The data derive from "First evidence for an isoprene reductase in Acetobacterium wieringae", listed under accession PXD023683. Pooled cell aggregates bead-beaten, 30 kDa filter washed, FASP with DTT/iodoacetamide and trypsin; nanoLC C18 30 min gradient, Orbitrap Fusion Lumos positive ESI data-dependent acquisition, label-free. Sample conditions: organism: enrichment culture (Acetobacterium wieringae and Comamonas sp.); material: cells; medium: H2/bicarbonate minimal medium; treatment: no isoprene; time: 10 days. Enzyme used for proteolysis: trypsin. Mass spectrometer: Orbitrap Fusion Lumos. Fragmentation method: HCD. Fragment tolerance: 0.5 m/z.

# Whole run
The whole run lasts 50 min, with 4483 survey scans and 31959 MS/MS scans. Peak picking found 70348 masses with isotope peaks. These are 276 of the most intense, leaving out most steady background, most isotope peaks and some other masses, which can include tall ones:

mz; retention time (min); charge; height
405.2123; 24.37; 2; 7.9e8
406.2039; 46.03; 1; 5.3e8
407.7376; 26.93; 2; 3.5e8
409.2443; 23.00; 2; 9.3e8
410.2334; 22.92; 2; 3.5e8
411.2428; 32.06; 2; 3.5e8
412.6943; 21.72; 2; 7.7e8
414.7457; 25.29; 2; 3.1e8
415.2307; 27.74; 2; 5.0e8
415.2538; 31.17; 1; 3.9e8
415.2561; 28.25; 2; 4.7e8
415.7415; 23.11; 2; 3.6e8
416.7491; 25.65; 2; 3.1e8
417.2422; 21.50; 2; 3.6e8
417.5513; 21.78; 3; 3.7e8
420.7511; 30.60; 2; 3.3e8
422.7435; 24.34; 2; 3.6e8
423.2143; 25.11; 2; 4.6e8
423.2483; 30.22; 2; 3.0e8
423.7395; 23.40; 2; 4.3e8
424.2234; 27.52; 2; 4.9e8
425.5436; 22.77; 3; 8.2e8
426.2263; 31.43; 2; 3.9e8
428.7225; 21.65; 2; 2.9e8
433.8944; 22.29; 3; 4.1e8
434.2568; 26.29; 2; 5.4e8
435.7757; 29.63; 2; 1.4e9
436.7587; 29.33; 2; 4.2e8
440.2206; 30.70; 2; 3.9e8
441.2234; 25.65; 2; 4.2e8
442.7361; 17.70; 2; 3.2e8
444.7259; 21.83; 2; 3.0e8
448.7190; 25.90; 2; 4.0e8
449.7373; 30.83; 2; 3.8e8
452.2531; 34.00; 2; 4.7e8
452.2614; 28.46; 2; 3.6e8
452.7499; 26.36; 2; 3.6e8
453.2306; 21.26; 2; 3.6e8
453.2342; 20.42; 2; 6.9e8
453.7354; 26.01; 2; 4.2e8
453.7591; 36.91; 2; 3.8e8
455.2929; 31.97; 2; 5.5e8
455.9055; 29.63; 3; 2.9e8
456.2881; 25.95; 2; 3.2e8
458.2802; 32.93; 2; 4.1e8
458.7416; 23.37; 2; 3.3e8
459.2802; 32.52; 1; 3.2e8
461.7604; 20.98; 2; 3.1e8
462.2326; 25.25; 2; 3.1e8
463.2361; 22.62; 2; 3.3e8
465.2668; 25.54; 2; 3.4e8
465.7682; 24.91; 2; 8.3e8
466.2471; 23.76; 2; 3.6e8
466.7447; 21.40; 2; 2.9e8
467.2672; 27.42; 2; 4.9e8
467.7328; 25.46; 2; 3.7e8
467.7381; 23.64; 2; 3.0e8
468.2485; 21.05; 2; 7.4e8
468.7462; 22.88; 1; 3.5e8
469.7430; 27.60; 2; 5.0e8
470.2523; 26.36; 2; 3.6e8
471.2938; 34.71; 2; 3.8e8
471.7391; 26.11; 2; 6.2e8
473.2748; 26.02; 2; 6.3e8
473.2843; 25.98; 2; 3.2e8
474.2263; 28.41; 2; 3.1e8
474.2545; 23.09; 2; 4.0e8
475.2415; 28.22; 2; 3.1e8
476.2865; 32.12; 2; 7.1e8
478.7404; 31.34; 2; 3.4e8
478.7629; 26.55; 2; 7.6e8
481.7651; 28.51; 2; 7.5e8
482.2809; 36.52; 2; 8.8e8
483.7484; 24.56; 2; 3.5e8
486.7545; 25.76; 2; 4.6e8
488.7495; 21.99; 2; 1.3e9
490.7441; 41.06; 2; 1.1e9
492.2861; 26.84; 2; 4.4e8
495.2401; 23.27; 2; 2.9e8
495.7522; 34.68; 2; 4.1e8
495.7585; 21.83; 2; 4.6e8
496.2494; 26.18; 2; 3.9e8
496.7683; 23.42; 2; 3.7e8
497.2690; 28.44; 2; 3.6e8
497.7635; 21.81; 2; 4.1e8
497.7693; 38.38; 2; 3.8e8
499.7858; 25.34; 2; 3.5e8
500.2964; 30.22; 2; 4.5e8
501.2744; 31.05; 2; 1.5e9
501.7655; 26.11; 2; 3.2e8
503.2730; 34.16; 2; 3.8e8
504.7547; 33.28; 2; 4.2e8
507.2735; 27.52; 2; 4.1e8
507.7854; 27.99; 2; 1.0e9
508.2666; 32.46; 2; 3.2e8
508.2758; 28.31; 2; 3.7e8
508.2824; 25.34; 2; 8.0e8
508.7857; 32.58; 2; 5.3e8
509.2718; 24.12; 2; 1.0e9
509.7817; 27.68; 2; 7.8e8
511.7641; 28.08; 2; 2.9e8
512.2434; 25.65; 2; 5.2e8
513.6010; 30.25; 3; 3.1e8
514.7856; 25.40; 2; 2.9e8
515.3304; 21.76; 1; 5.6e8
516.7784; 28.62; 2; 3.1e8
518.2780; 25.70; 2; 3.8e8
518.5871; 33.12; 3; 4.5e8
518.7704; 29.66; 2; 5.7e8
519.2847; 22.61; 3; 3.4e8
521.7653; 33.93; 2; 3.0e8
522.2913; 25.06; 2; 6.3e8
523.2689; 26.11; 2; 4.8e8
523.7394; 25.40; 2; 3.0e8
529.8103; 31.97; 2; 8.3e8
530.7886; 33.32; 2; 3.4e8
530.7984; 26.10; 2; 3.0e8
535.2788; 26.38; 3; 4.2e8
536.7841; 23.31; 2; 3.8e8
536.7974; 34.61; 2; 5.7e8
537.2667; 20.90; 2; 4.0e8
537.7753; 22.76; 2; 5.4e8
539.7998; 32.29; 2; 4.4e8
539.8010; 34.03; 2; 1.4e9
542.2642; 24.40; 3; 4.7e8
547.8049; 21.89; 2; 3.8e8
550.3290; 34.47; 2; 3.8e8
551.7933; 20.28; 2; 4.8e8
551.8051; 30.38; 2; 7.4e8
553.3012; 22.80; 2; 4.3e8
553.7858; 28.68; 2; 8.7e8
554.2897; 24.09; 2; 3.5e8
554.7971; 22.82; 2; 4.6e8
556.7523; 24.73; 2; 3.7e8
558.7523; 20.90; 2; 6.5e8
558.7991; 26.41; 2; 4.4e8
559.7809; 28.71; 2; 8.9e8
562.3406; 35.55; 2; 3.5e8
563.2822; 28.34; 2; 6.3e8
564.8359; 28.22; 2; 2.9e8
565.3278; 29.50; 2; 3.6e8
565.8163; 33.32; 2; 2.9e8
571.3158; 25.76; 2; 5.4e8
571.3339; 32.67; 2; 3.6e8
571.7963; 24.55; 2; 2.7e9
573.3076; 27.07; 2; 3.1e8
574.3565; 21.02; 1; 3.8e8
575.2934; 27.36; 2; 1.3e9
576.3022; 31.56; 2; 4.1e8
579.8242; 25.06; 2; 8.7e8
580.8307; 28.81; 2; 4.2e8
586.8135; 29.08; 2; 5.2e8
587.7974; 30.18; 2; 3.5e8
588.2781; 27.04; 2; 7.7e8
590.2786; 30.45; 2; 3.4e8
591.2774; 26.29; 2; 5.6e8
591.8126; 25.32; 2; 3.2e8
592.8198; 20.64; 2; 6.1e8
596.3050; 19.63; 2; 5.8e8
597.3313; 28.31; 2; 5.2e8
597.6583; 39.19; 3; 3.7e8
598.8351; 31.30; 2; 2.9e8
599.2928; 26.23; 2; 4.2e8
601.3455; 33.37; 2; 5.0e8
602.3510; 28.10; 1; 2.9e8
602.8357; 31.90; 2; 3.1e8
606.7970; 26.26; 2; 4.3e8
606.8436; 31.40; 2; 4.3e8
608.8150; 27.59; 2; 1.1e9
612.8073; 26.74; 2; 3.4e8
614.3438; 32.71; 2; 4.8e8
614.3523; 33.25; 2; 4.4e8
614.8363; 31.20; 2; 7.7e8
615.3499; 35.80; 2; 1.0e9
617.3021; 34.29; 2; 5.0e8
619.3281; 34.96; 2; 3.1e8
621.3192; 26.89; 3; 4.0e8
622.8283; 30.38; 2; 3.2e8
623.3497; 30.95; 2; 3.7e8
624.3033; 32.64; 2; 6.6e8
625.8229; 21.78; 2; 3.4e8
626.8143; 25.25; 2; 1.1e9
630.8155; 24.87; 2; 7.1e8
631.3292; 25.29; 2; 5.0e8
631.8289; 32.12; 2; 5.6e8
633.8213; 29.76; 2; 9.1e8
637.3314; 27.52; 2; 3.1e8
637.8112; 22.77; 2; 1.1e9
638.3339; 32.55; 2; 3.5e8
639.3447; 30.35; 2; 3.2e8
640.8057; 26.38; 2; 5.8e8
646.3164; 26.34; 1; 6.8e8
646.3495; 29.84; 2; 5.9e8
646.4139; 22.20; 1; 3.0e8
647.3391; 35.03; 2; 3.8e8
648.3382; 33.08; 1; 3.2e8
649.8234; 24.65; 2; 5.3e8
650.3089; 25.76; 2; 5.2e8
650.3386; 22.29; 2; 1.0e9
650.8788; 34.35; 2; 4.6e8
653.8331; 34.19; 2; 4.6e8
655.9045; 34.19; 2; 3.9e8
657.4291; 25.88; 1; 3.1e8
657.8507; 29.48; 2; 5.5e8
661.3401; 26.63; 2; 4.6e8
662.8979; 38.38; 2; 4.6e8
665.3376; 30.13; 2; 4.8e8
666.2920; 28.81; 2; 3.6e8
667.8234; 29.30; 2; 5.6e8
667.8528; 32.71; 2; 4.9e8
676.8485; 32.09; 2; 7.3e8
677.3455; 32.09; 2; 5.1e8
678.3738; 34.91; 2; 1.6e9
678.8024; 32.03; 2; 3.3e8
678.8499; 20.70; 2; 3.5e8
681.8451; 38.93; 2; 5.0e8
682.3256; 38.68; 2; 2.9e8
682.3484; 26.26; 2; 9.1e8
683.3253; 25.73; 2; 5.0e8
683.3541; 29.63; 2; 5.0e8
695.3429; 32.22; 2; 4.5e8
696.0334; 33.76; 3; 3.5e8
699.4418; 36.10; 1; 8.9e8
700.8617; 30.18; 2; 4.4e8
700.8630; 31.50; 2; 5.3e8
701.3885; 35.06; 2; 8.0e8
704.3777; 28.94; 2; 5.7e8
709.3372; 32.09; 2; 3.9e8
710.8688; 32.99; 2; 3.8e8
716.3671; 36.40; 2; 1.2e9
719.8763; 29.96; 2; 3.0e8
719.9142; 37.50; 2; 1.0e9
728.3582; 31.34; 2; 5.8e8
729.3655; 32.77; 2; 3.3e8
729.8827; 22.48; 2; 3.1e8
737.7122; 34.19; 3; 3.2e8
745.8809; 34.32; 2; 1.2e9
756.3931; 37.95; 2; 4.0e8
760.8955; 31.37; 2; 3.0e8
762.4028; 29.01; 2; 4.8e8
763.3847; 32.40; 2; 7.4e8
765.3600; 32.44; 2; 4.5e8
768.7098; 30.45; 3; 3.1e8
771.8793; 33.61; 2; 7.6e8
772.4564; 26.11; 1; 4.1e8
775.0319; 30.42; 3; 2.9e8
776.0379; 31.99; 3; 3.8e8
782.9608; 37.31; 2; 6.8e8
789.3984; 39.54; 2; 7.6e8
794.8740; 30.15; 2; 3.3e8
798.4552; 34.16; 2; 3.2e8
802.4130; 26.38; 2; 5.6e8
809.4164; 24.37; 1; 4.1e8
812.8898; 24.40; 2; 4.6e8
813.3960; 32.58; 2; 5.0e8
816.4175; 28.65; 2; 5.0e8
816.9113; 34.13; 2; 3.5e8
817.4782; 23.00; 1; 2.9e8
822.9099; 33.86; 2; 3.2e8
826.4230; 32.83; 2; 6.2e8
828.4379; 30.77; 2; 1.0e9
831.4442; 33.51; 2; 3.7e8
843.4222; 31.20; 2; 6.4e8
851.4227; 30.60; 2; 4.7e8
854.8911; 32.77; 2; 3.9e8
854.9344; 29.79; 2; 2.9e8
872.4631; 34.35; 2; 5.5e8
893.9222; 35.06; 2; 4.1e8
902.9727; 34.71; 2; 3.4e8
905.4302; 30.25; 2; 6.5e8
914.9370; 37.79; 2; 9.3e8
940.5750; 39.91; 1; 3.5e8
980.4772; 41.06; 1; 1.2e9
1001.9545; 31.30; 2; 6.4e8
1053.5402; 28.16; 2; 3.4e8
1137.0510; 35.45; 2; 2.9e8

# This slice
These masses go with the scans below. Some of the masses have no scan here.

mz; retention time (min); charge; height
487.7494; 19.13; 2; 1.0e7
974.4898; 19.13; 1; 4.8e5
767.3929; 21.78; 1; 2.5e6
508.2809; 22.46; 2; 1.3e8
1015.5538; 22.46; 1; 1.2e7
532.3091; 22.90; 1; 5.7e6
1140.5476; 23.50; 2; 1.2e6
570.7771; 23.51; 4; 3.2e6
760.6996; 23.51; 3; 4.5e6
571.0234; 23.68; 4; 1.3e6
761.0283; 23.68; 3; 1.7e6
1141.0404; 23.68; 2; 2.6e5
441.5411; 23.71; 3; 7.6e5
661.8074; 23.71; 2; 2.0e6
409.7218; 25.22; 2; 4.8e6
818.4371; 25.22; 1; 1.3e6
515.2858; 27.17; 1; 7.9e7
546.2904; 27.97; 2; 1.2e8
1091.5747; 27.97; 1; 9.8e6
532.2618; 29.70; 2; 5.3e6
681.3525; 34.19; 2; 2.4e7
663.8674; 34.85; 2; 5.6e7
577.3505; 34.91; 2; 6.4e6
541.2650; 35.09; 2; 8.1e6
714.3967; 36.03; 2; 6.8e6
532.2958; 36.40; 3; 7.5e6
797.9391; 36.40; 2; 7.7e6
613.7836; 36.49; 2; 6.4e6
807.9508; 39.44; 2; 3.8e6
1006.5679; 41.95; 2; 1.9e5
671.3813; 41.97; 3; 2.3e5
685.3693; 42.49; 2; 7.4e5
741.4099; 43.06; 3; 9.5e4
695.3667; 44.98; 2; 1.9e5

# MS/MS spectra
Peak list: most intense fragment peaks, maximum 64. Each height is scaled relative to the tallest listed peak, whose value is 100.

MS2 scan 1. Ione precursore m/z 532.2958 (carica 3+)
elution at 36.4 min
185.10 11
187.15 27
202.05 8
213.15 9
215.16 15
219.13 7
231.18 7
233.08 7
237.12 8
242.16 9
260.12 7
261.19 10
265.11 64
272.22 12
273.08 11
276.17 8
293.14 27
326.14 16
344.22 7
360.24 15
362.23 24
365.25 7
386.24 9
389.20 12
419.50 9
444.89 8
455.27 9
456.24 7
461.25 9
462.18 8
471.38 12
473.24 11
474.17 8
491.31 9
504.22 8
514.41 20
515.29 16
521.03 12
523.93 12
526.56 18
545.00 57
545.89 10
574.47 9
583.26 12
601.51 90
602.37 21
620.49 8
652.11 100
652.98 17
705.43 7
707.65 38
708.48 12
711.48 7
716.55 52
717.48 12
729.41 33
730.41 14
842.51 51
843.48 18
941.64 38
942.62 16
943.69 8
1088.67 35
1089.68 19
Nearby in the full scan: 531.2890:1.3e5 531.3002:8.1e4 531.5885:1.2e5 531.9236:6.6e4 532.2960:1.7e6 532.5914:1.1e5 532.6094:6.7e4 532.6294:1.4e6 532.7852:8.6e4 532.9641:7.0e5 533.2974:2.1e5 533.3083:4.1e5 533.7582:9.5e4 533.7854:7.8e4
Ions assigned: 276.17 (y2 +EK); 389.20 (y3 +L); 504.22 (y4 +D); 729.41 (y6 +KP); 365.25 (y6++); 842.51 (y7 +L); 941.64 (y8 +V); 471.38 (y8++); 1088.67 (y9 +F); 545.00 (y9++); 601.51 (y10++ +L); 652.11 (y11++ +T); 716.55 (y12++ +E); 293.14 (b2 +YE); 711.48 (y6-H2O); 707.65 (y12-H2O++); 265.11 (a2); 526.56 (prec-H2O+++); 730.41 (y6 iso1); 843.48 (y7 iso1); 942.62 (y8 iso1); 1089.68 (y9 iso1)
Candidates, best first:
  YETLFVLKPDLEK (prob. 0.99)

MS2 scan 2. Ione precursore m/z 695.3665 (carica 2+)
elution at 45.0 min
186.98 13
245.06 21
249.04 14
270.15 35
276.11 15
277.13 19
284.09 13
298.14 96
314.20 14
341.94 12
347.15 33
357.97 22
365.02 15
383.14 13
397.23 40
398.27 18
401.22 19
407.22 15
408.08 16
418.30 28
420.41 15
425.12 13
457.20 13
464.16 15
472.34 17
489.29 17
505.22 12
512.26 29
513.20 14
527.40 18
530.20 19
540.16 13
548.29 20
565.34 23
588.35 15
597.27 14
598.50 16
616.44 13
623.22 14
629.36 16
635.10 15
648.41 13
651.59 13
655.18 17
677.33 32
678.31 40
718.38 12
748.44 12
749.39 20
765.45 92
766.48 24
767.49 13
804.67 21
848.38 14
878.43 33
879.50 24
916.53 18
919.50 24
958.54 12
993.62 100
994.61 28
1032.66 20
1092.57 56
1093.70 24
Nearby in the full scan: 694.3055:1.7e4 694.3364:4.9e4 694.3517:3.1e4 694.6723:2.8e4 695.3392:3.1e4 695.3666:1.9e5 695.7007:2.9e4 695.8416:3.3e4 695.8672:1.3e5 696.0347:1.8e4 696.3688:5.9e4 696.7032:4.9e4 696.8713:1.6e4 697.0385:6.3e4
Ions assigned: no assignments
Candidates, best first: no reliable match

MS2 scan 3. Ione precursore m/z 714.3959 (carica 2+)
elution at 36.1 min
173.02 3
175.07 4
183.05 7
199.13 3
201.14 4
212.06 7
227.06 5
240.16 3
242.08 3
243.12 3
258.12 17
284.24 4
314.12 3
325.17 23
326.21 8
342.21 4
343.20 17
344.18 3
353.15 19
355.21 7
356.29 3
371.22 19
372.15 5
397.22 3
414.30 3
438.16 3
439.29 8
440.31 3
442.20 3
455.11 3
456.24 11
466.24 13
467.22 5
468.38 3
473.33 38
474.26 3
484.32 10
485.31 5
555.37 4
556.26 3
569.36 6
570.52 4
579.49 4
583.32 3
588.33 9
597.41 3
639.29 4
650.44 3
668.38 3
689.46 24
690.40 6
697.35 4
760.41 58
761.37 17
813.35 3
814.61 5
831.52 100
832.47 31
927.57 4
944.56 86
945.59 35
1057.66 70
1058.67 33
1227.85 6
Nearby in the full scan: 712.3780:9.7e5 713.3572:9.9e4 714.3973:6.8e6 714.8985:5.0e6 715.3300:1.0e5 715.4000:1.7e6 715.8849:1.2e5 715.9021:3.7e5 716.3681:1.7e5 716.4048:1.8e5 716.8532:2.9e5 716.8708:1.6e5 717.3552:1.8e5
Ions assigned: 175.07 (y1 +R); 473.33 (y4 +GQL); 588.33 (y5 +D); 689.46 (y6 +T); 760.41 (y7 +A); 831.52 (y8 +A); 944.56 (y9 +L); 1057.66 (y10 +L); 1227.85 (y12 +GI); 201.14 (b2 +EA); 258.12 (b3 +G); 371.22 (b4 +I); 484.32 (b5 +L); 597.41 (b6 +L); 668.38 (b7 +A); 183.05 (b2-H2O); 240.16 (b3-H2O); 353.15 (b4-H2O); 466.24 (b5-H2O); 579.49 (b6-H2O); 650.44 (b7-H2O); 343.20 (a4); 569.36 (a6); 456.24 (a5 or y4-NH3); 372.15 (b4 iso1); 467.22 (b5-H2O iso1); 474.26 (y4 iso1); 485.31 (b5 iso1); 690.40 (y6 iso1); 761.37 (y7 iso1); 832.47 (y8 iso1); 945.59 (y9 iso1); 1058.67 (y10 iso1)
Candidates, best first:
  EAGILLAATDGQLR (prob. 0.99)

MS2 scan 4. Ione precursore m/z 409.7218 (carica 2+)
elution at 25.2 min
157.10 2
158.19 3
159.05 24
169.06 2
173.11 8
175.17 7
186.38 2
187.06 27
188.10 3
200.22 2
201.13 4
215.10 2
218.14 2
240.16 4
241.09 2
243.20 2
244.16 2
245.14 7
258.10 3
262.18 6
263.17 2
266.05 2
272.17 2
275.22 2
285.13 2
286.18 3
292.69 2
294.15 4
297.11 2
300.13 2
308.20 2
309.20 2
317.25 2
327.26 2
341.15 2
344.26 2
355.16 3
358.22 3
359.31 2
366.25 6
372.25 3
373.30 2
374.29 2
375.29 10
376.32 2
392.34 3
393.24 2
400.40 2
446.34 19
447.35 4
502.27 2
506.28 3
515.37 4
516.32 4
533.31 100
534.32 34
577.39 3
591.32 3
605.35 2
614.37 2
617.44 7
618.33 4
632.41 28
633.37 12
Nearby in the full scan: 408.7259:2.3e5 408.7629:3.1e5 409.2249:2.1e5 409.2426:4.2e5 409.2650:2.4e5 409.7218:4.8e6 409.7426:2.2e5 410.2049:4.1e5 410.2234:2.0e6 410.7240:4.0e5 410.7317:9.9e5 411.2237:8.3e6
Ions assigned: 175.17 (y1 +R); 262.18 (y2 +S); 375.29 (y3 +I); 446.34 (y4 +A); 533.31 (y5 +S); 632.41 (y6 +V); 187.06 (b2 +DA); 286.18 (b3 +V); 245.14 (y2-NH3); 358.22 (y3-NH3); 515.37 (y5-H2O); 169.06 (b2-H2O); 355.16 (b4-H2O); 159.05 (a2); 376.32 (y3 iso1); 447.35 (y4 iso1); 534.32 (y5 iso1); 633.37 (y6 iso1)
Candidates, best first:
  DAVSAISR (prob. 0.99)

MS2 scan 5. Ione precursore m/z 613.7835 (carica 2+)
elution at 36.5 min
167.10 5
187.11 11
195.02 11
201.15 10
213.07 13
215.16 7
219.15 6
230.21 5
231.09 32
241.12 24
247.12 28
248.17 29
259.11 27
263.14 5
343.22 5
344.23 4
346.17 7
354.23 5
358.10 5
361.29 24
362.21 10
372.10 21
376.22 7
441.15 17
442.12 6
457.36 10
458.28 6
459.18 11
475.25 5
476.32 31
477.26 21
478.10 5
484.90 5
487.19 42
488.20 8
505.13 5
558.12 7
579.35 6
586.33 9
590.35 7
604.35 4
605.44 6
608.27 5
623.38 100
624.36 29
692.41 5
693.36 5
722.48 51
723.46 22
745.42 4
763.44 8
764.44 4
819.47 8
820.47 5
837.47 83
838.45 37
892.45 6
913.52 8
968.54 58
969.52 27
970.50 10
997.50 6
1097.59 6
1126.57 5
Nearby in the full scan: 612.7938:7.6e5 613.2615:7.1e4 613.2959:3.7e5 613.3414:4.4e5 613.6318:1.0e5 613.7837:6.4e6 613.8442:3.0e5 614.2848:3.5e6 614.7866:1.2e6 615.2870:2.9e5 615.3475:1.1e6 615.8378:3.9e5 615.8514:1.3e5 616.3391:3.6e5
Ions assigned: 248.17 (y2 +TK); 361.29 (y3 +L); 476.32 (y4 +D); 623.38 (y5 +F); 722.48 (y6 +V); 837.47 (y7 +D); 968.54 (y8 +M); 484.90 (y8++); 1097.59 (y9 +E); 259.11 (b2 +EE); 505.13 (b4 +MD); 604.35 (b5 +V); 230.21 (y2-H2O); 343.22 (y3-H2O); 459.18 (y4-NH3); 819.47 (y7-H2O); 241.12 (b2-H2O); 372.10 (b3-H2O); 487.19 (b4-H2O); 586.33 (b5-H2O); 231.09 (a2); 488.20 (b4-H2O iso1); 624.36 (y5 iso1); 723.46 (y6 iso1); 838.45 (y7 iso1); 969.52 (y8 iso1)
Candidates, best first:
  EEMDVFDLTK (prob. 0.99)

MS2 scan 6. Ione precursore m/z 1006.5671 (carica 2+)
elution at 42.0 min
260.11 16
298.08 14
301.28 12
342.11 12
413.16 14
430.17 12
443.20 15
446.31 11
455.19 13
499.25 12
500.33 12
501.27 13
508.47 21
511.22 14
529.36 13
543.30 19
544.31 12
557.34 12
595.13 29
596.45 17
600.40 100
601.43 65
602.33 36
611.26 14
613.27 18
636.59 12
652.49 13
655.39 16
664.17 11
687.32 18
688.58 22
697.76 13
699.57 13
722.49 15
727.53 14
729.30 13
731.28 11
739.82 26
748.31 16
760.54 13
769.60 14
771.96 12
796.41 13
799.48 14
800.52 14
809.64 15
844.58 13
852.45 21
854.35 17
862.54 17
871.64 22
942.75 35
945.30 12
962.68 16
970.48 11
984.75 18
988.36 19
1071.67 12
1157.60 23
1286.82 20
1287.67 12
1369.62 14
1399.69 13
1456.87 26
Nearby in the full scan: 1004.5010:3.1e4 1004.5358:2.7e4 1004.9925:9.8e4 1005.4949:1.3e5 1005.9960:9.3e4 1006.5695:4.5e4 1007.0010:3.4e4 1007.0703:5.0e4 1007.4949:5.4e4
Ions assigned: 260.11 (y2 +LK); 557.34 (y5 +AIL); 871.64 (y9); 942.75 (y10 +A); 1286.82 (y13 +TDQ); 1399.69 (y14 +L); 1456.87 (y15 +G); 613.27 (b6); 809.64 (b8-H2O); 799.48 (a8); 729.30 (y15++ or y7); 1287.67 (y13 iso1)
Candidates, best first:
  AIIEEGLTDQAAAATAILLK (prob. 0.99)

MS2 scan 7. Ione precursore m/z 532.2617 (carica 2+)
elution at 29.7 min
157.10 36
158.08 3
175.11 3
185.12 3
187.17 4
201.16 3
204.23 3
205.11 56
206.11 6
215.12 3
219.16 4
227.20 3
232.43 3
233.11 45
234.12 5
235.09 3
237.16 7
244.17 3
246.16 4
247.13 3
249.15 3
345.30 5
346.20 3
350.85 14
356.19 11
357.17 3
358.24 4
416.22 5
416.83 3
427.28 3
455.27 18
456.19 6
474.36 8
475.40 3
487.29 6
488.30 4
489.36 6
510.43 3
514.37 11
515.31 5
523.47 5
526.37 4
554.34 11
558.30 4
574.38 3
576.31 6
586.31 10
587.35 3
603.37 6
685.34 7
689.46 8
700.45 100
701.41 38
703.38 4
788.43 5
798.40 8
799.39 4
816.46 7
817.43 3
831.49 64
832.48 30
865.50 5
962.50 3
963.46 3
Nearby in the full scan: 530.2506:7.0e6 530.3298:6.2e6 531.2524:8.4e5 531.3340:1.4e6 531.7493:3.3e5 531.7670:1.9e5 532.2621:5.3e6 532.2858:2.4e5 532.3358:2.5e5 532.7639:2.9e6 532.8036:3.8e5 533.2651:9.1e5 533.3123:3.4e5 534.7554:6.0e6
Ions assigned: 246.16 (y2 +VK); 345.30 (y3 +V); 474.36 (y4 +E); 603.37 (y5 +E); 700.45 (y6 +P); 350.85 (y6++); 831.49 (y7 +M); 962.50 (y8 +M); 233.11 (b2 +TM); 586.31 (y5-NH3); 215.12 (b2-H2O); 205.11 (a2); 475.40 (y4 iso1); 587.35 (y5-NH3 iso1); 701.41 (y6 iso1); 832.48 (y7 iso1)
Candidates, best first:
  TMMPEEVVK (prob. 0.99)

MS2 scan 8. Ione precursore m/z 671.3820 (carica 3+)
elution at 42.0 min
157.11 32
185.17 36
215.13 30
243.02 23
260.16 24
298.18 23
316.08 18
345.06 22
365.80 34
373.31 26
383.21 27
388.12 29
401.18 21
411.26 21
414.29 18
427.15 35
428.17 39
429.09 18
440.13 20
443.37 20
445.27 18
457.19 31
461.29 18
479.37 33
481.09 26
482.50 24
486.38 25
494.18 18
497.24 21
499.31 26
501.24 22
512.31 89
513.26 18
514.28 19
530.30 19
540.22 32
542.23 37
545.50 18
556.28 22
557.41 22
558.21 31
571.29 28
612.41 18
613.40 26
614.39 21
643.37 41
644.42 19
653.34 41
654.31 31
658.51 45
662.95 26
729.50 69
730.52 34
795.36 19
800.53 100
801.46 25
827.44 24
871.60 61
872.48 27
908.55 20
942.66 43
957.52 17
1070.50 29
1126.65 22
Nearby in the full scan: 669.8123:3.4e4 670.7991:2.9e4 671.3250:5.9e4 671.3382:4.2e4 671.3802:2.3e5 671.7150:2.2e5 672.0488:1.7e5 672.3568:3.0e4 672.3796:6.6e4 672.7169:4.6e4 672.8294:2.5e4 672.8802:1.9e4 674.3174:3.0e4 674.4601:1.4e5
The same neutral mass as scan 6, at another charge and at about the same time. Recurring here: scan 6's b6, y2, y5, y9 and y10.
Ions assigned: 260.16 (y2 +LK); 373.31 (y3 +L); 486.38 (y4 +I); 557.41 (y5 +A); 658.51 (y6 +T); 729.50 (y7 +A); 800.53 (y8 +A); 871.60 (y9 +A); 942.66 (y10 +A); 185.17 (b2 +AI); 298.18 (b3 +I); 427.15 (b4 +E); 556.28 (b5 +E); 613.40 (b6 +G); 827.44 (b8 +LT); 1070.50 (b10 +DQ); 571.29 (b11++ +A); 157.11 (a2); 730.52 (y7 iso1); 801.46 (y8 iso1); 872.48 (y9 iso1)
Candidates, best first:
  AIIEEGLTDQAAAATAILLK (prob. 0.99)

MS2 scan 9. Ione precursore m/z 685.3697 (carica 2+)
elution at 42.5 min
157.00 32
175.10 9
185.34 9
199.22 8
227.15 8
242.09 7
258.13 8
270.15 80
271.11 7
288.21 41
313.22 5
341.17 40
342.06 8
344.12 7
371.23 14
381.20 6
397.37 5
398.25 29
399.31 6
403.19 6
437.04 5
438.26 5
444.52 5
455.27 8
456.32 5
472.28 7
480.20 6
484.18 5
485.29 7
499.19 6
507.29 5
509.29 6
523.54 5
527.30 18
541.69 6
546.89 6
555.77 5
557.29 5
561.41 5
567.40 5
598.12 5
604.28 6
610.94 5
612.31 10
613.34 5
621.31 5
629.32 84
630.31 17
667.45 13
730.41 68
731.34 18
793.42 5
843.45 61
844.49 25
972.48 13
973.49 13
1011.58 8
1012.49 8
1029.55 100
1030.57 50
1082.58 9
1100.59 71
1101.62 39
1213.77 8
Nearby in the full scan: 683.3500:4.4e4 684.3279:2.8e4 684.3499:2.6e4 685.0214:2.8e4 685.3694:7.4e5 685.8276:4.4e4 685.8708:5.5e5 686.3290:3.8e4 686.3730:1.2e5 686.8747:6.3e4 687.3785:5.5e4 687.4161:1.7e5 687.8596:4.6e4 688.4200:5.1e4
Ions assigned: 175.10 (y1 +R); 288.21 (y2 +L); 403.19 (y3 +D); 629.32 (y5 +PE); 730.41 (y6 +T); 843.45 (y7 +L); 972.48 (y8 +E); 1029.55 (y9 +G); 1100.59 (y10 +A); 1213.77 (y11 +L); 157.00 (b1 +[+43.0058]-L); 270.15 (b2 +L); 341.17 (b3 +A); 398.25 (b4 +G); 527.30 (b5 +E); 1082.58 (b10); 612.31 (y5-NH3); 1011.58 (y9-H2O); 381.20 (b4-NH3); 509.29 (b5-H2O); 242.09 (a2); 313.22 (a3); 499.19 (a5); 399.31 (b4 iso1); 613.34 (y5-NH3 iso1); 630.31 (y5 iso1); 731.34 (y6 iso1); 844.49 (y7 iso1); 1030.57 (y9 iso1); 1101.62 (y10 iso1)
Candidates, best first:
  [+43.0058]-LLAGELTPEDLR (prob. 0.90)

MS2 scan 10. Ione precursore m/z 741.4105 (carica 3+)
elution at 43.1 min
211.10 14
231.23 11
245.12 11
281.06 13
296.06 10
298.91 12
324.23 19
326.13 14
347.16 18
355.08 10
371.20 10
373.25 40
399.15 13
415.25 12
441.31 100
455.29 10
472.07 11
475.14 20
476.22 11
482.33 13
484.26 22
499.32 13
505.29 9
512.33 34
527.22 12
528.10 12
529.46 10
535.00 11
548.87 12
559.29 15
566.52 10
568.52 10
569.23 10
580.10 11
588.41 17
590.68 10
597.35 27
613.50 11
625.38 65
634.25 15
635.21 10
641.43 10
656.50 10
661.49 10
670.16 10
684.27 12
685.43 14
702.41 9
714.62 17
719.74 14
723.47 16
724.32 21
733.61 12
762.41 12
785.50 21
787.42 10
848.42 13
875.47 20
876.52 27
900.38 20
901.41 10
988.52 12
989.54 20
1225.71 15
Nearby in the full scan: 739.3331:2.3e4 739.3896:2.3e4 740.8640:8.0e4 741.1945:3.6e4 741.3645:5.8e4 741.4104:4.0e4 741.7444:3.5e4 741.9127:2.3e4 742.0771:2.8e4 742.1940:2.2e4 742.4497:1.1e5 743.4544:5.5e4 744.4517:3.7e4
Ions assigned: 373.25 (y3 +PEK); 559.29 (y5 +SV); 785.50 (y7 +II); 1225.71 (y11); 989.54 (y18++); 245.12 (b2 +DE); 900.38 (b8); 548.87 (b10++ +PV); 670.16 (b12++ +EL); 455.29 (y4-NH3); 399.15 (b4-H2O); 527.22 (b5-H2O); 499.32 (b9++ or y9++); 613.50 (y11++ or b11++); 901.41 (b8 iso1)
Candidates, best first:
  DEN[+0.9840]GKLLEPVELVIISVPEK (prob. 0.95)

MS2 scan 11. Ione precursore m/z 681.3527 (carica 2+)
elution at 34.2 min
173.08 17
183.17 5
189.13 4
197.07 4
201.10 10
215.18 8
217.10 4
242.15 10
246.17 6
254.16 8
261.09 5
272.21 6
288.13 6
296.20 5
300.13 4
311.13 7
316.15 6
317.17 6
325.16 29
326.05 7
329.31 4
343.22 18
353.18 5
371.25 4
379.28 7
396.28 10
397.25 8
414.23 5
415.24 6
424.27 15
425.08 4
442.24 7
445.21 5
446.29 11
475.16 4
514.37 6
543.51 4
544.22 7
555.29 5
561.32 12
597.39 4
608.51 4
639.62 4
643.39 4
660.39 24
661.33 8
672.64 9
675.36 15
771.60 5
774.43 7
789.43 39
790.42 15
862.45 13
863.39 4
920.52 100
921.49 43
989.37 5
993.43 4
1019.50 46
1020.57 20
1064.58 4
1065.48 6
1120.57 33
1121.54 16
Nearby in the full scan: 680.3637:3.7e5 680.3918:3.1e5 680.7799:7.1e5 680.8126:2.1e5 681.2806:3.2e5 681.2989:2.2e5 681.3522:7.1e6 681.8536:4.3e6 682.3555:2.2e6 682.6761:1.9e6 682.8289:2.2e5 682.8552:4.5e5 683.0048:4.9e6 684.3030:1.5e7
Ions assigned: 246.17 (y2 +VK); 317.17 (y3 +A); 446.29 (y4 +E); 561.32 (y5 +D); 660.39 (y6 +V); 789.43 (y7 +E); 920.52 (y8 +M); 1019.50 (y9 +V); 1120.57 (y10 +T); 242.15 (b3 +AGL); 343.22 (b4 +T); 442.24 (b5 +V); 300.13 (y3-NH3); 544.22 (y5-NH3); 643.39 (y6-NH3); 325.16 (b4-H2O); 424.27 (b5-H2O); 555.29 (b6-H2O); 414.23 (a5); 672.64 (prec-H2O++); 425.08 (b5-H2O iso1); 661.33 (y6 iso1); 790.42 (y7 iso1); 921.49 (y8 iso1); 1020.57 (y9 iso1); 1121.54 (y10 iso1)
Candidates, best first:
  AGLTVMEVDEAVK (prob. 0.99)

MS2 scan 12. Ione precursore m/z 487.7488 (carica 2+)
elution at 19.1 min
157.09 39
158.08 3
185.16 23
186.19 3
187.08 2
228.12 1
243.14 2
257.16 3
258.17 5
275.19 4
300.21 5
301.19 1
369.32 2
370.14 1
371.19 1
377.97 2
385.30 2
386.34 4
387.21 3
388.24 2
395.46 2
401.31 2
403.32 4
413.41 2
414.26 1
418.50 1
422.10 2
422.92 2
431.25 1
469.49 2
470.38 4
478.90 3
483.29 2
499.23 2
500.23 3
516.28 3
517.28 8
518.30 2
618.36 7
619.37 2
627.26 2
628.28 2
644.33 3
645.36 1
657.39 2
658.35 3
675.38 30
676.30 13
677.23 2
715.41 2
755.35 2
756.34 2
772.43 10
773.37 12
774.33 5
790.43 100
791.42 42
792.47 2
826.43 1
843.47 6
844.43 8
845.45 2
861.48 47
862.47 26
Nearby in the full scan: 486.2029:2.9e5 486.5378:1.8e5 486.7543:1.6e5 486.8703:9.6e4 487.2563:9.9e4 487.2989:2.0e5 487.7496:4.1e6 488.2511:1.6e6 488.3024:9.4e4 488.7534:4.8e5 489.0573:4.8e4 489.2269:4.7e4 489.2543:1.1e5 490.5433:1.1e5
Ions assigned: 275.19 (y2 +QK); 403.32 (y3 +Q); 517.28 (y4 +N); 618.36 (y5 +T); 675.38 (y6 +G); 790.43 (y7 +D); 861.48 (y8 +A); 185.16 (b2 +LA); 300.21 (b3 +D); 257.16 (y2-H2O); 258.17 (y2-NH3); 385.30 (y3-H2O); 500.23 (y4-NH3); 657.39 (y6-H2O); 658.35 (y6-NH3); 772.43 (y7-H2O); 773.37 (y7-NH3); 843.47 (y8-H2O); 844.43 (y8-NH3); 157.09 (a2); 478.90 (prec-H2O++); 518.30 (y4 iso1); 619.37 (y5 iso1); 676.30 (y6 iso1); 774.33 (y7-NH3 iso1); 791.42 (y7 iso1); 845.45 (y8-NH3 iso1); 862.47 (y8 iso1)
Candidates, best first:
  LADGTNQQK (prob. 0.99)

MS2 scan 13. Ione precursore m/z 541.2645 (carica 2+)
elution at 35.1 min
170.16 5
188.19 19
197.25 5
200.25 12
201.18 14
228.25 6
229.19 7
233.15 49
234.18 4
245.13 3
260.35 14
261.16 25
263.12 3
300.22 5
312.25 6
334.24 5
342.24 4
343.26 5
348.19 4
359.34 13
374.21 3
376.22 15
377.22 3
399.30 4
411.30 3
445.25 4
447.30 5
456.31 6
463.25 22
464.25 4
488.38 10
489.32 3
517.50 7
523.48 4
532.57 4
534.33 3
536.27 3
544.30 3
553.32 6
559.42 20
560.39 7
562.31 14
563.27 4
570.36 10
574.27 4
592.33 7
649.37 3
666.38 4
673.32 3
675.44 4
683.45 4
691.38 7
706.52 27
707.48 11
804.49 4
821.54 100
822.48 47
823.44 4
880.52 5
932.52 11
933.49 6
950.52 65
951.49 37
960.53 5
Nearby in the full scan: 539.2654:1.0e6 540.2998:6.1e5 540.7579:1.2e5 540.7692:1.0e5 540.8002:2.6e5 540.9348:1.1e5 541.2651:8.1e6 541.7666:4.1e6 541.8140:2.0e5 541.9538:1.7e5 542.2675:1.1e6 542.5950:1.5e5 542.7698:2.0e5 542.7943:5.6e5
Ions assigned: 260.35 (y2 +LK); 359.34 (y3 +V); 488.38 (y4 +E); 559.42 (y5 +A); 706.52 (y6 +F); 821.54 (y7 +D); 411.30 (y7++); 950.52 (y8 +E); 261.16 (b2 +ME); 376.22 (b3 +D); 932.52 (y8-H2O); 233.15 (a2); 348.19 (a3); 377.22 (b3 iso1); 489.32 (y4 iso1); 560.39 (y5 iso1); 707.48 (y6 iso1); 951.49 (y8 iso1)
Candidates, best first:
  MEDFAEVLK (prob. 0.99)

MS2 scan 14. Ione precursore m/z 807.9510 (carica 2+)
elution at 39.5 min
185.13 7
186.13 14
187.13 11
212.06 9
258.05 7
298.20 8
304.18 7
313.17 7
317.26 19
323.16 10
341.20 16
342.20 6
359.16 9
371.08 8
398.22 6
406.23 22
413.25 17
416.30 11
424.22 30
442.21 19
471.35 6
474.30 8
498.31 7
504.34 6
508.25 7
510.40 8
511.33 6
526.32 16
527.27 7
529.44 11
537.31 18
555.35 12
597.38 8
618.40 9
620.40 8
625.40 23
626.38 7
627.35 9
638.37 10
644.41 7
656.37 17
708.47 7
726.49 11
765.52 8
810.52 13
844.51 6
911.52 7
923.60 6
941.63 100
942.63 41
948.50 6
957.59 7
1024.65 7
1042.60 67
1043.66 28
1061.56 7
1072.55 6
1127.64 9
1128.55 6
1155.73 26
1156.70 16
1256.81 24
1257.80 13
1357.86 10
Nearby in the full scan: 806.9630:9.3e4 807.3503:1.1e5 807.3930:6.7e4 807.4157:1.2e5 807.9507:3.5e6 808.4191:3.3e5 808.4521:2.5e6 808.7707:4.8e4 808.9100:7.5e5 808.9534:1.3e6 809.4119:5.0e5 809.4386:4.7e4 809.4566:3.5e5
Ions assigned: 317.26 (y3 +GKI); 416.30 (y4 +V); 529.44 (y5 +L); 644.41 (y6 +D); 844.51 (y8 +SL); 941.63 (y9 +P); 471.35 (y9++); 1042.60 (y10 +T); 1155.73 (y11 +L); 1256.81 (y12 +T); 1357.86 (y13 +T); 187.13 (b2 +EG); 258.05 (b3 +A); 359.16 (b4 +T); 627.35 (y6-NH3); 923.60 (y9-H2O); 1024.65 (y10-H2O); 341.20 (b4-H2O); 442.21 (b5-H2O); 555.35 (b6-H2O); 656.37 (b7-H2O); 942.63 (y9 iso1); 1043.66 (y10 iso1); 1156.70 (y11 iso1); 1257.80 (y12 iso1)
Candidates, best first:
  EGATTLTPSLDLVGKI (prob. 0.99)

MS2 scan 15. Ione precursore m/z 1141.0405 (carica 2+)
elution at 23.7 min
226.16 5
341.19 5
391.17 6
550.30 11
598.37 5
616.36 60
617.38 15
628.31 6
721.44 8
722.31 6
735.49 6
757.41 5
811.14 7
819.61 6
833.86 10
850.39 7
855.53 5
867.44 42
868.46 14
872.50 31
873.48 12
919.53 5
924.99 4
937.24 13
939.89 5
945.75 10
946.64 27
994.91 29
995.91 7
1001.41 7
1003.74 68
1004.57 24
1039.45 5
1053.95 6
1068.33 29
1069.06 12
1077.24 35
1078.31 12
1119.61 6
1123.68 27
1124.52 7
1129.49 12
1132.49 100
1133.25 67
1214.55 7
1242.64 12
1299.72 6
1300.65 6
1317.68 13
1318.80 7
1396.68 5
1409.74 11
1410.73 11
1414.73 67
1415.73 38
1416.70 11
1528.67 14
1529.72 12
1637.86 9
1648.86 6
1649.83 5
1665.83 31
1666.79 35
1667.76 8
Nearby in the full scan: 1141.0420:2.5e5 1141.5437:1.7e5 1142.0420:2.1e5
Ions assigned: 391.17 (y3 +DEK); 616.36 (y5 +PK); 867.44 (y7 +NH); 1039.45 (y9 +GN[+0.9840]); 1409.74 (y12 +EQL); 628.31 (b6); 757.41 (b7 +E); 872.50 (b8 +D); 1001.41 (b9 +E); 1129.49 (b10 +Q); 1242.64 (b11 +L); 1299.72 (b12 +G); 1414.73 (b13 +N[+0.9840]); 1528.67 (b14 +N); 1665.83 (b15 +H); 1003.74 (b18++ +PKD); 1068.33 (b19++ +E); 598.37 (y5-H2O); 735.49 (y6-H2O); 850.39 (y7-NH3); 855.53 (b8-NH3); 1396.68 (b13-H2O); 1648.86 (b15-NH3); 1214.55 (a11); 1637.86 (a15); 1132.49 (prec-H2O++); 617.38 (y5 iso1); 868.46 (y7 iso1); 873.48 (b8 iso1); 1300.65 (b12 iso1); 1410.73 (y12 iso1); 1415.73 (b13 iso1); 1529.72 (b14 iso1); 1649.83 (b15-NH3 iso1); 1666.79 (b15 iso1)
Candidates, best first:
  RGTALEEDEQLGN[+0.9840]NHPKDEK (prob. 0.98)

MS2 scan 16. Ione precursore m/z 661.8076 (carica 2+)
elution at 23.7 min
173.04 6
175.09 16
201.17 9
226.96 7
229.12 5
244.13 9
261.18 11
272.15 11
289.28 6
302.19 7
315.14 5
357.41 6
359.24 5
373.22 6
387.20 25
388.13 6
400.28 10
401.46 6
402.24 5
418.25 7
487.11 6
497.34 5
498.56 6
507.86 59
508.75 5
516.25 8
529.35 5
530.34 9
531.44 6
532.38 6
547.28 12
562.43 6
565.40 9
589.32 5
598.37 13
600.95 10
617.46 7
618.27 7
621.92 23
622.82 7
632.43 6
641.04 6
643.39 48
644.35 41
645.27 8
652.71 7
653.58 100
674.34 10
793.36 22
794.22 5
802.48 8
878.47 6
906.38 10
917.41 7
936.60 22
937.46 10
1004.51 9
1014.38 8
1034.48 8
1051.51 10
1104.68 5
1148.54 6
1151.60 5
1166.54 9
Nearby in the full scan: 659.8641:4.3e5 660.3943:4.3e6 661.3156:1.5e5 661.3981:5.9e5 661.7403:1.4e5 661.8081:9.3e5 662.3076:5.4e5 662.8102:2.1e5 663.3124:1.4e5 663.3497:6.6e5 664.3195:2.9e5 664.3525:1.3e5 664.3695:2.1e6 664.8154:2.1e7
Ions assigned: 175.09 (y1 +R); 289.28 (y2 +N); 530.34 (y4 +LQ); 936.60 (y8); 1051.51 (y9 +D); 1166.54 (y10 +D); 272.15 (b2 +RD); 387.20 (b3 +D); 793.36 (b7); 906.38 (b8 +L); 1034.48 (b9 +Q); 400.28 (y3-NH3); 589.32 (b5-H2O); 244.13 (a2); 359.24 (a3); 878.47 (a8); 388.13 (b3 iso1); 794.22 (b7 iso1); 937.46 (y8 iso1)
Candidates, best first:
  RDDYGGELQNR (prob. 0.99)

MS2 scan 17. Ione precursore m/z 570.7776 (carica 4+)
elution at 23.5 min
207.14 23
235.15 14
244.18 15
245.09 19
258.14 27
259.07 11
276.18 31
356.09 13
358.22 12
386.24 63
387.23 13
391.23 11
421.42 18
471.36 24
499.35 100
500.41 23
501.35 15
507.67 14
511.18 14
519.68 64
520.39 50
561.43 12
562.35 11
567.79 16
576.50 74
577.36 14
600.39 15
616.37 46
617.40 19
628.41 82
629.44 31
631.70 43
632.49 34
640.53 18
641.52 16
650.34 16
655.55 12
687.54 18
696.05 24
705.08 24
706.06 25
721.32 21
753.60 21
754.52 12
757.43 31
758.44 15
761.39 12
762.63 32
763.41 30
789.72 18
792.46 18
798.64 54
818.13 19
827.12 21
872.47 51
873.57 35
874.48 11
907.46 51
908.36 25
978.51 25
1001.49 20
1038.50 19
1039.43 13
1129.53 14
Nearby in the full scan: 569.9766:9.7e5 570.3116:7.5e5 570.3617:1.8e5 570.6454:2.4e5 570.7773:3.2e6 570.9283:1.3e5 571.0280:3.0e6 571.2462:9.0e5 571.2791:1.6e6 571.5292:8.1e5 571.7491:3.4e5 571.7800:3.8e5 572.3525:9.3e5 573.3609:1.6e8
Relative to scan 15, this peptide measures about 0.99 Da lighter. Shared peaks include scan 15's b6, b7, b8, b9, b10, y3 and y5.
Ions assigned: 276.18 (y2 +EK); 391.23 (y3 +D); 616.37 (y5 +PK); 1038.50 (y9); 576.50 (y10++ +L); 640.53 (y11++ +Q); 705.08 (y12++ +E); 762.63 (y13++ +D); 827.12 (y14++ +E); 386.24 (b4); 499.35 (b5 +L); 628.41 (b6 +E); 757.43 (b7 +E); 872.47 (b8 +D); 1001.49 (b9 +E); 1129.53 (b10 +Q); 650.34 (b12++ +LG); 696.05 (y12-H2O++); 358.22 (a4); 471.36 (a5); 600.39 (a6); 753.60 (y13-H2O++ or y6); 387.23 (b4 iso1); 500.41 (b5 iso1); 617.40 (y5 iso1); 629.44 (b6 iso1); 758.44 (b7 iso1); 873.57 (b8 iso1); 1039.43 (y9 iso1)
Candidates, best first:
  RGTALEEDEQLGNNHPKDEK (prob. 0.99)

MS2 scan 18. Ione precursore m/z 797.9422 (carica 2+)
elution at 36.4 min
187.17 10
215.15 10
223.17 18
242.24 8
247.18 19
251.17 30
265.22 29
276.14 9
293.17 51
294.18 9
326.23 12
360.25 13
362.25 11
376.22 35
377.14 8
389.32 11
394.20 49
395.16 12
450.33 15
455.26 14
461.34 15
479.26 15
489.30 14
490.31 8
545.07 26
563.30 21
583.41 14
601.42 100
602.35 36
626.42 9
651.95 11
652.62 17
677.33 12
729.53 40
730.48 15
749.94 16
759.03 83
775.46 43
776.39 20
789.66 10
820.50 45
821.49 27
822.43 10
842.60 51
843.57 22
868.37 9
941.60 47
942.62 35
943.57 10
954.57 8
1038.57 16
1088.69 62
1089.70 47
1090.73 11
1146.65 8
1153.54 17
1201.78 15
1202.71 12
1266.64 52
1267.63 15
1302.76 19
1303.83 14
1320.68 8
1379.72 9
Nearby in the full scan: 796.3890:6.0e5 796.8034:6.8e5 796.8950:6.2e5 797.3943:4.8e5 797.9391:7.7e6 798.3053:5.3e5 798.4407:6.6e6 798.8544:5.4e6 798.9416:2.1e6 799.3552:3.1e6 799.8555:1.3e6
The same neutral mass as scan 1, in a different charge state and at about the same time. Recurring here: scan 1's b2, y2, y3, y6, y7, y8, y9 and y9++.
Ions assigned: 276.14 (y2 +EK); 389.32 (y3 +L); 601.42 (y5 +PD); 729.53 (y6 +K); 842.60 (y7 +L); 941.60 (y8 +V); 1088.69 (y9 +F); 545.07 (y9++); 1201.78 (y10 +L); 293.17 (b2 +YE); 394.20 (b3 +T); 583.41 (y5-H2O); 376.22 (b3-H2O); 489.30 (b4-H2O); 265.22 (a2); 479.26 (a4); 626.42 (a5); 1302.76 (y11 or b11-NH3); 395.16 (b3 iso1); 602.35 (y5 iso1); 730.48 (y6 iso1); 843.57 (y7 iso1); 942.62 (y8 iso1); 1089.70 (y9 iso1); 1202.71 (y10 iso1)
Candidates, best first:
  YETLFVLKPDLEK (prob. 0.99)

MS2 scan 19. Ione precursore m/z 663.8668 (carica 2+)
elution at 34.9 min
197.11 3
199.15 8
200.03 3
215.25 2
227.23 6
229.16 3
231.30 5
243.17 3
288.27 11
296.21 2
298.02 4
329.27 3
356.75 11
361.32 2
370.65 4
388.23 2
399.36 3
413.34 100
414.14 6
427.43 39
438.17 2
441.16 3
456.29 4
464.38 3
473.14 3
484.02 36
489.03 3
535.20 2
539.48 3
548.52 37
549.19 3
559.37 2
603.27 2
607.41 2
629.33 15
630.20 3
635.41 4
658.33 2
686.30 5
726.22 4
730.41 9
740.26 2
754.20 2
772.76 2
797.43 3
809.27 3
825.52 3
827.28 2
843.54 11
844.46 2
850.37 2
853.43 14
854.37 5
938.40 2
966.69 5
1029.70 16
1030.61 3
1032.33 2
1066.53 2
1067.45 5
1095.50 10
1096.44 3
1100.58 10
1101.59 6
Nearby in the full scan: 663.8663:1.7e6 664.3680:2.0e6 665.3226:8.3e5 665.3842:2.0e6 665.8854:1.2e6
Compared with scan 9, the neutral mass is about 43.01 Da lighter. Recurring here: scan 9's y2, y5, y6, y7, y9 and y10. Moved by the same mass: scan 9's b2 to 227.23.
Ions assigned: 288.27 (y2 +LR); 629.33 (y5 +PED); 730.41 (y6 +T); 843.54 (y7 +L); 1029.70 (y9 +GE); 1100.58 (y10 +A); 607.41 (y11++ +L); 227.23 (b2 +LL); 356.75 (y6-H2O++); 825.52 (y7-H2O); 413.34 (y7-H2O++); 199.15 (a2); 456.29 (a5); 630.20 (y5 iso1); 844.46 (y7 iso1); 1030.61 (y9 iso1); 1101.59 (y10 iso1)
Candidates, best first:
  LLAGELTPEDLR (prob. 0.98)

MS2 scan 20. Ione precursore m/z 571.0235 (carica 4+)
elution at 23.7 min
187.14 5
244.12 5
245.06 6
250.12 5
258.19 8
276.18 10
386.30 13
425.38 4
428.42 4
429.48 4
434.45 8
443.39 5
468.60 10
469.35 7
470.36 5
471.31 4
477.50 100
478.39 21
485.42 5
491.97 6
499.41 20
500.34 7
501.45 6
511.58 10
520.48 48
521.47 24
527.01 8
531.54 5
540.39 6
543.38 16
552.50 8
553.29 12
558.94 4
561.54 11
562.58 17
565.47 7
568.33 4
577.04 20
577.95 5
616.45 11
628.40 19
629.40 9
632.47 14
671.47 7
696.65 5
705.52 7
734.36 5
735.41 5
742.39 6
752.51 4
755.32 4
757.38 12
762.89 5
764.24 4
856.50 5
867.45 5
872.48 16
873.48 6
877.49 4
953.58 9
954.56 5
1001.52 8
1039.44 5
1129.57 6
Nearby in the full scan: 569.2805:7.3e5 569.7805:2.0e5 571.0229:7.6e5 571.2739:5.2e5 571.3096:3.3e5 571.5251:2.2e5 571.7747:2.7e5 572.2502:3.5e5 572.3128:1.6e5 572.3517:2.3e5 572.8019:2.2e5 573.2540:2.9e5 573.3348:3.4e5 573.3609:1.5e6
Same neutral mass as scan 15, in a different charge state and at about the same time. The peaks in common include scan 15's b6, b7, b8, b9, b10, y5, y7 and y9.
Ions assigned: 276.18 (y2 +EK); 616.45 (y5 +PKD); 867.45 (y7 +NH); 434.45 (y7++); 1039.44 (y9 +GN[+0.9840]); 520.48 (y9++); 577.04 (y10++ +L); 705.52 (y12++ +EQ); 762.89 (y13++ +D); 386.30 (b4); 499.41 (b5 +L); 628.40 (b6 +E); 757.38 (b7 +E); 872.48 (b8 +D); 1001.52 (b9 +E); 1129.57 (b10 +Q); 565.47 (b10++); 258.19 (y2-H2O); 735.41 (y6-H2O); 500.34 (b5 iso1); 629.40 (b6 iso1); 873.48 (b8 iso1)
Candidates, best first:
  RGTALEEDEQLGN[+0.9840]NHPKDEK (prob. 0.80)
  RGTALEEDEQLGNN[+0.9840]HPKDEK (prob. 0.15)

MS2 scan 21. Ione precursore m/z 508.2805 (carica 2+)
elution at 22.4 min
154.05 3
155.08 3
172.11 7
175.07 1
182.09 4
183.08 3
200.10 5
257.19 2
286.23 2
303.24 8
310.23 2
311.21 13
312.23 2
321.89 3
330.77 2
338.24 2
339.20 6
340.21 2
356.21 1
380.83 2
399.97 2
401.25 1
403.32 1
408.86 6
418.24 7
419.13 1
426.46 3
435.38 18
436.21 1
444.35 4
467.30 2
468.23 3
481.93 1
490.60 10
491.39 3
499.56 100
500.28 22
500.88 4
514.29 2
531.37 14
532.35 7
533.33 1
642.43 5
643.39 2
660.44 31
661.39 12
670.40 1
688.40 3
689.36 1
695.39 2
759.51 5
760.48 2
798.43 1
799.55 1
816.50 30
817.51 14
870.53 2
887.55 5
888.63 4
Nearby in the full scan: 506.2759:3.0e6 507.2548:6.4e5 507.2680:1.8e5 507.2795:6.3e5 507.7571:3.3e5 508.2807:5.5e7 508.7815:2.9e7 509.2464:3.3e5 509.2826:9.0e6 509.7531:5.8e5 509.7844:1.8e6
Ions assigned: 303.24 (y2 +RK); 418.24 (y3 +D); 531.37 (y4 +I); 660.44 (y5 +E); 330.77 (y5++); 759.51 (y6 +V); 816.50 (y7 +G); 408.86 (y7++); 887.55 (y8 +A); 444.35 (y8++); 200.10 (b2 +QA); 356.21 (b4 +GV); 642.43 (y5-H2O); 870.53 (y8-NH3); 182.09 (b2-H2O); 338.24 (b4-H2O); 339.20 (b4-NH3); 467.30 (b5-H2O); 468.23 (b5-NH3); 172.11 (a2); 435.38 (b8++ or y8-H2O++); 499.56 (prec-H2O++); 419.13 (y3 iso1); 661.39 (y5 iso1); 760.48 (y6 iso1); 817.51 (y7 iso1); 888.63 (y8 iso1)
Candidates, best first:
  QAGVEIDRK (prob. 0.99)

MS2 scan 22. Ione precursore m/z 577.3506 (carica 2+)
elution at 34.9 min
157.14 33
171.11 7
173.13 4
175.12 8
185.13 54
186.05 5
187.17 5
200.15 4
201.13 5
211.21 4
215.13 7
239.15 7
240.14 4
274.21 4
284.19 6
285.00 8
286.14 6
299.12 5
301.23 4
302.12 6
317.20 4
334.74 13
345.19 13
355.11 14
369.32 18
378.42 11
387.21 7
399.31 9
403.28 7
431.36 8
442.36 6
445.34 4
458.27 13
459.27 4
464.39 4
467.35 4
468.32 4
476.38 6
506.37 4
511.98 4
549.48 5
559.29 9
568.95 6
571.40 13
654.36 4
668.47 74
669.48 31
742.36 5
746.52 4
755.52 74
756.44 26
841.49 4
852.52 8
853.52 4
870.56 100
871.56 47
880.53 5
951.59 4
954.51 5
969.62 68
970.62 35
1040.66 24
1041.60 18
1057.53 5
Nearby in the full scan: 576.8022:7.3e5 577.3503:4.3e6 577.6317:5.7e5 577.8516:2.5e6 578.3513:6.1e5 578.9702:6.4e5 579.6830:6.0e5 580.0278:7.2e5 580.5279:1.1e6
Ions assigned: 175.12 (y1 +R); 274.21 (y2 +V); 345.19 (y3 +A); 458.27 (y4 +I); 571.40 (y5 +I); 668.47 (y6 +P); 334.74 (y6++); 755.52 (y7 +S); 378.42 (y7++); 870.56 (y8 +D); 969.62 (y9 +V); 1040.66 (y10 +A); 185.13 (b2 +LA); 284.19 (b3 +V); 399.31 (b4 +D); 880.53 (b9); 369.32 (y7-H2O++); 468.32 (b5-H2O); 157.14 (a2 or y1-H2O); 459.27 (y4 iso1); 669.48 (y6 iso1); 756.44 (y7 iso1); 871.56 (y8 iso1); 970.62 (y9 iso1); 1041.60 (y10 iso1)
Candidates, best first:
  LAVDSPIIAVR (prob. 0.99)

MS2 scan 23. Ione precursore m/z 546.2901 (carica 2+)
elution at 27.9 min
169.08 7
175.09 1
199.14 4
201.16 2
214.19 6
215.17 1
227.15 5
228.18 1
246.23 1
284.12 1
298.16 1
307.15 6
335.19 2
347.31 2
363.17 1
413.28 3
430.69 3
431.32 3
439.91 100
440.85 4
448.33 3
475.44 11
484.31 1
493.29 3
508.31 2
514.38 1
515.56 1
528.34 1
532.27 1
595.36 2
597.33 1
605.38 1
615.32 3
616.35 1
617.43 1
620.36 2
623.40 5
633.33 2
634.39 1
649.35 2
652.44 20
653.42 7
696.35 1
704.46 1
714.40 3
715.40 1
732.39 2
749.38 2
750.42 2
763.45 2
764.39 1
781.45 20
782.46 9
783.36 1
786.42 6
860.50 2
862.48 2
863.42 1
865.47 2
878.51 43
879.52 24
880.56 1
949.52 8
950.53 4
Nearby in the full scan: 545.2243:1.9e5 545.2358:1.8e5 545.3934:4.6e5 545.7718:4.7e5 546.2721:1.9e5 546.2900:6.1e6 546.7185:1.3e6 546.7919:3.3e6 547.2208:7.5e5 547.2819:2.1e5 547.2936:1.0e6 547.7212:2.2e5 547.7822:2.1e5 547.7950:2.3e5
Ions assigned: 448.33 (y4); 652.44 (y6 +GF); 781.45 (y7 +E); 878.51 (y8 +P); 439.91 (y8++); 949.52 (y9 +A); 475.44 (y9++); 214.19 (b3 +AAA); 431.32 (y4-NH3); 763.45 (y7-H2O); 653.42 (y6 iso1); 782.46 (y7 iso1); 879.52 (y8 iso1); 950.53 (y9 iso1)
Candidates, best first:
  AAAPEGFTTVK (prob. 0.99)

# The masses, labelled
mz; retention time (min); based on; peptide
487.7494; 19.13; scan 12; LADGTNQQK
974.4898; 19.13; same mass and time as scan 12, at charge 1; LADGTNQQK
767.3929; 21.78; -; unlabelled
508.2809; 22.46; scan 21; QAGVEIDRK
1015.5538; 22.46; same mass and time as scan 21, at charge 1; QAGVEIDRK
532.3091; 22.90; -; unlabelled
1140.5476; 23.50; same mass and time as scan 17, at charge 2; RGTALEEDEQLGNNHPKDEK
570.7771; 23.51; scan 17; RGTALEEDEQLGNNHPKDEK
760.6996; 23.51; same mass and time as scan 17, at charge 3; RGTALEEDEQLGNNHPKDEK
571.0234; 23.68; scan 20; RGTALEEDEQLGN[+0.9840]NHPKDEK (site uncertain)
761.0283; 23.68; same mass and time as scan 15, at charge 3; RGTALEEDEQLGN[+0.9840]NHPKDEK
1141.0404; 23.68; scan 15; RGTALEEDEQLGN[+0.9840]NHPKDEK
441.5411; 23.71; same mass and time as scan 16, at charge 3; RDDYGGELQNR
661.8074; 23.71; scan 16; RDDYGGELQNR
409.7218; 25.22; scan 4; DAVSAISR
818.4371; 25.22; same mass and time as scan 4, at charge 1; DAVSAISR
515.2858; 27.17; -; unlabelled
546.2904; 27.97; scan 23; AAAPEGFTTVK
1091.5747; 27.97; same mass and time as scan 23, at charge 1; AAAPEGFTTVK
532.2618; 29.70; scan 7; TMMPEEVVK
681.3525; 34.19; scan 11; AGLTVMEVDEAVK
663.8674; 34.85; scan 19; LLAGELTPEDLR
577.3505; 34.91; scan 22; LAVDSPIIAVR
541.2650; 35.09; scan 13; MEDFAEVLK
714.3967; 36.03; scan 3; EAGILLAATDGQLR
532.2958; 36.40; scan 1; YETLFVLKPDLEK
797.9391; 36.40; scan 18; YETLFVLKPDLEK
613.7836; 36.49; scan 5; EEMDVFDLTK
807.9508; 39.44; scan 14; EGATTLTPSLDLVGKI
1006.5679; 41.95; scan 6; AIIEEGLTDQAAAATAILLK
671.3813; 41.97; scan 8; AIIEEGLTDQAAAATAILLK
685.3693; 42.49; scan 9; [+43.0058]-LLAGELTPEDLR
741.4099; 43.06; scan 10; DEN[+0.9840]GKLLEPVELVIISVPEK
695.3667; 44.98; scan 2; unlabelled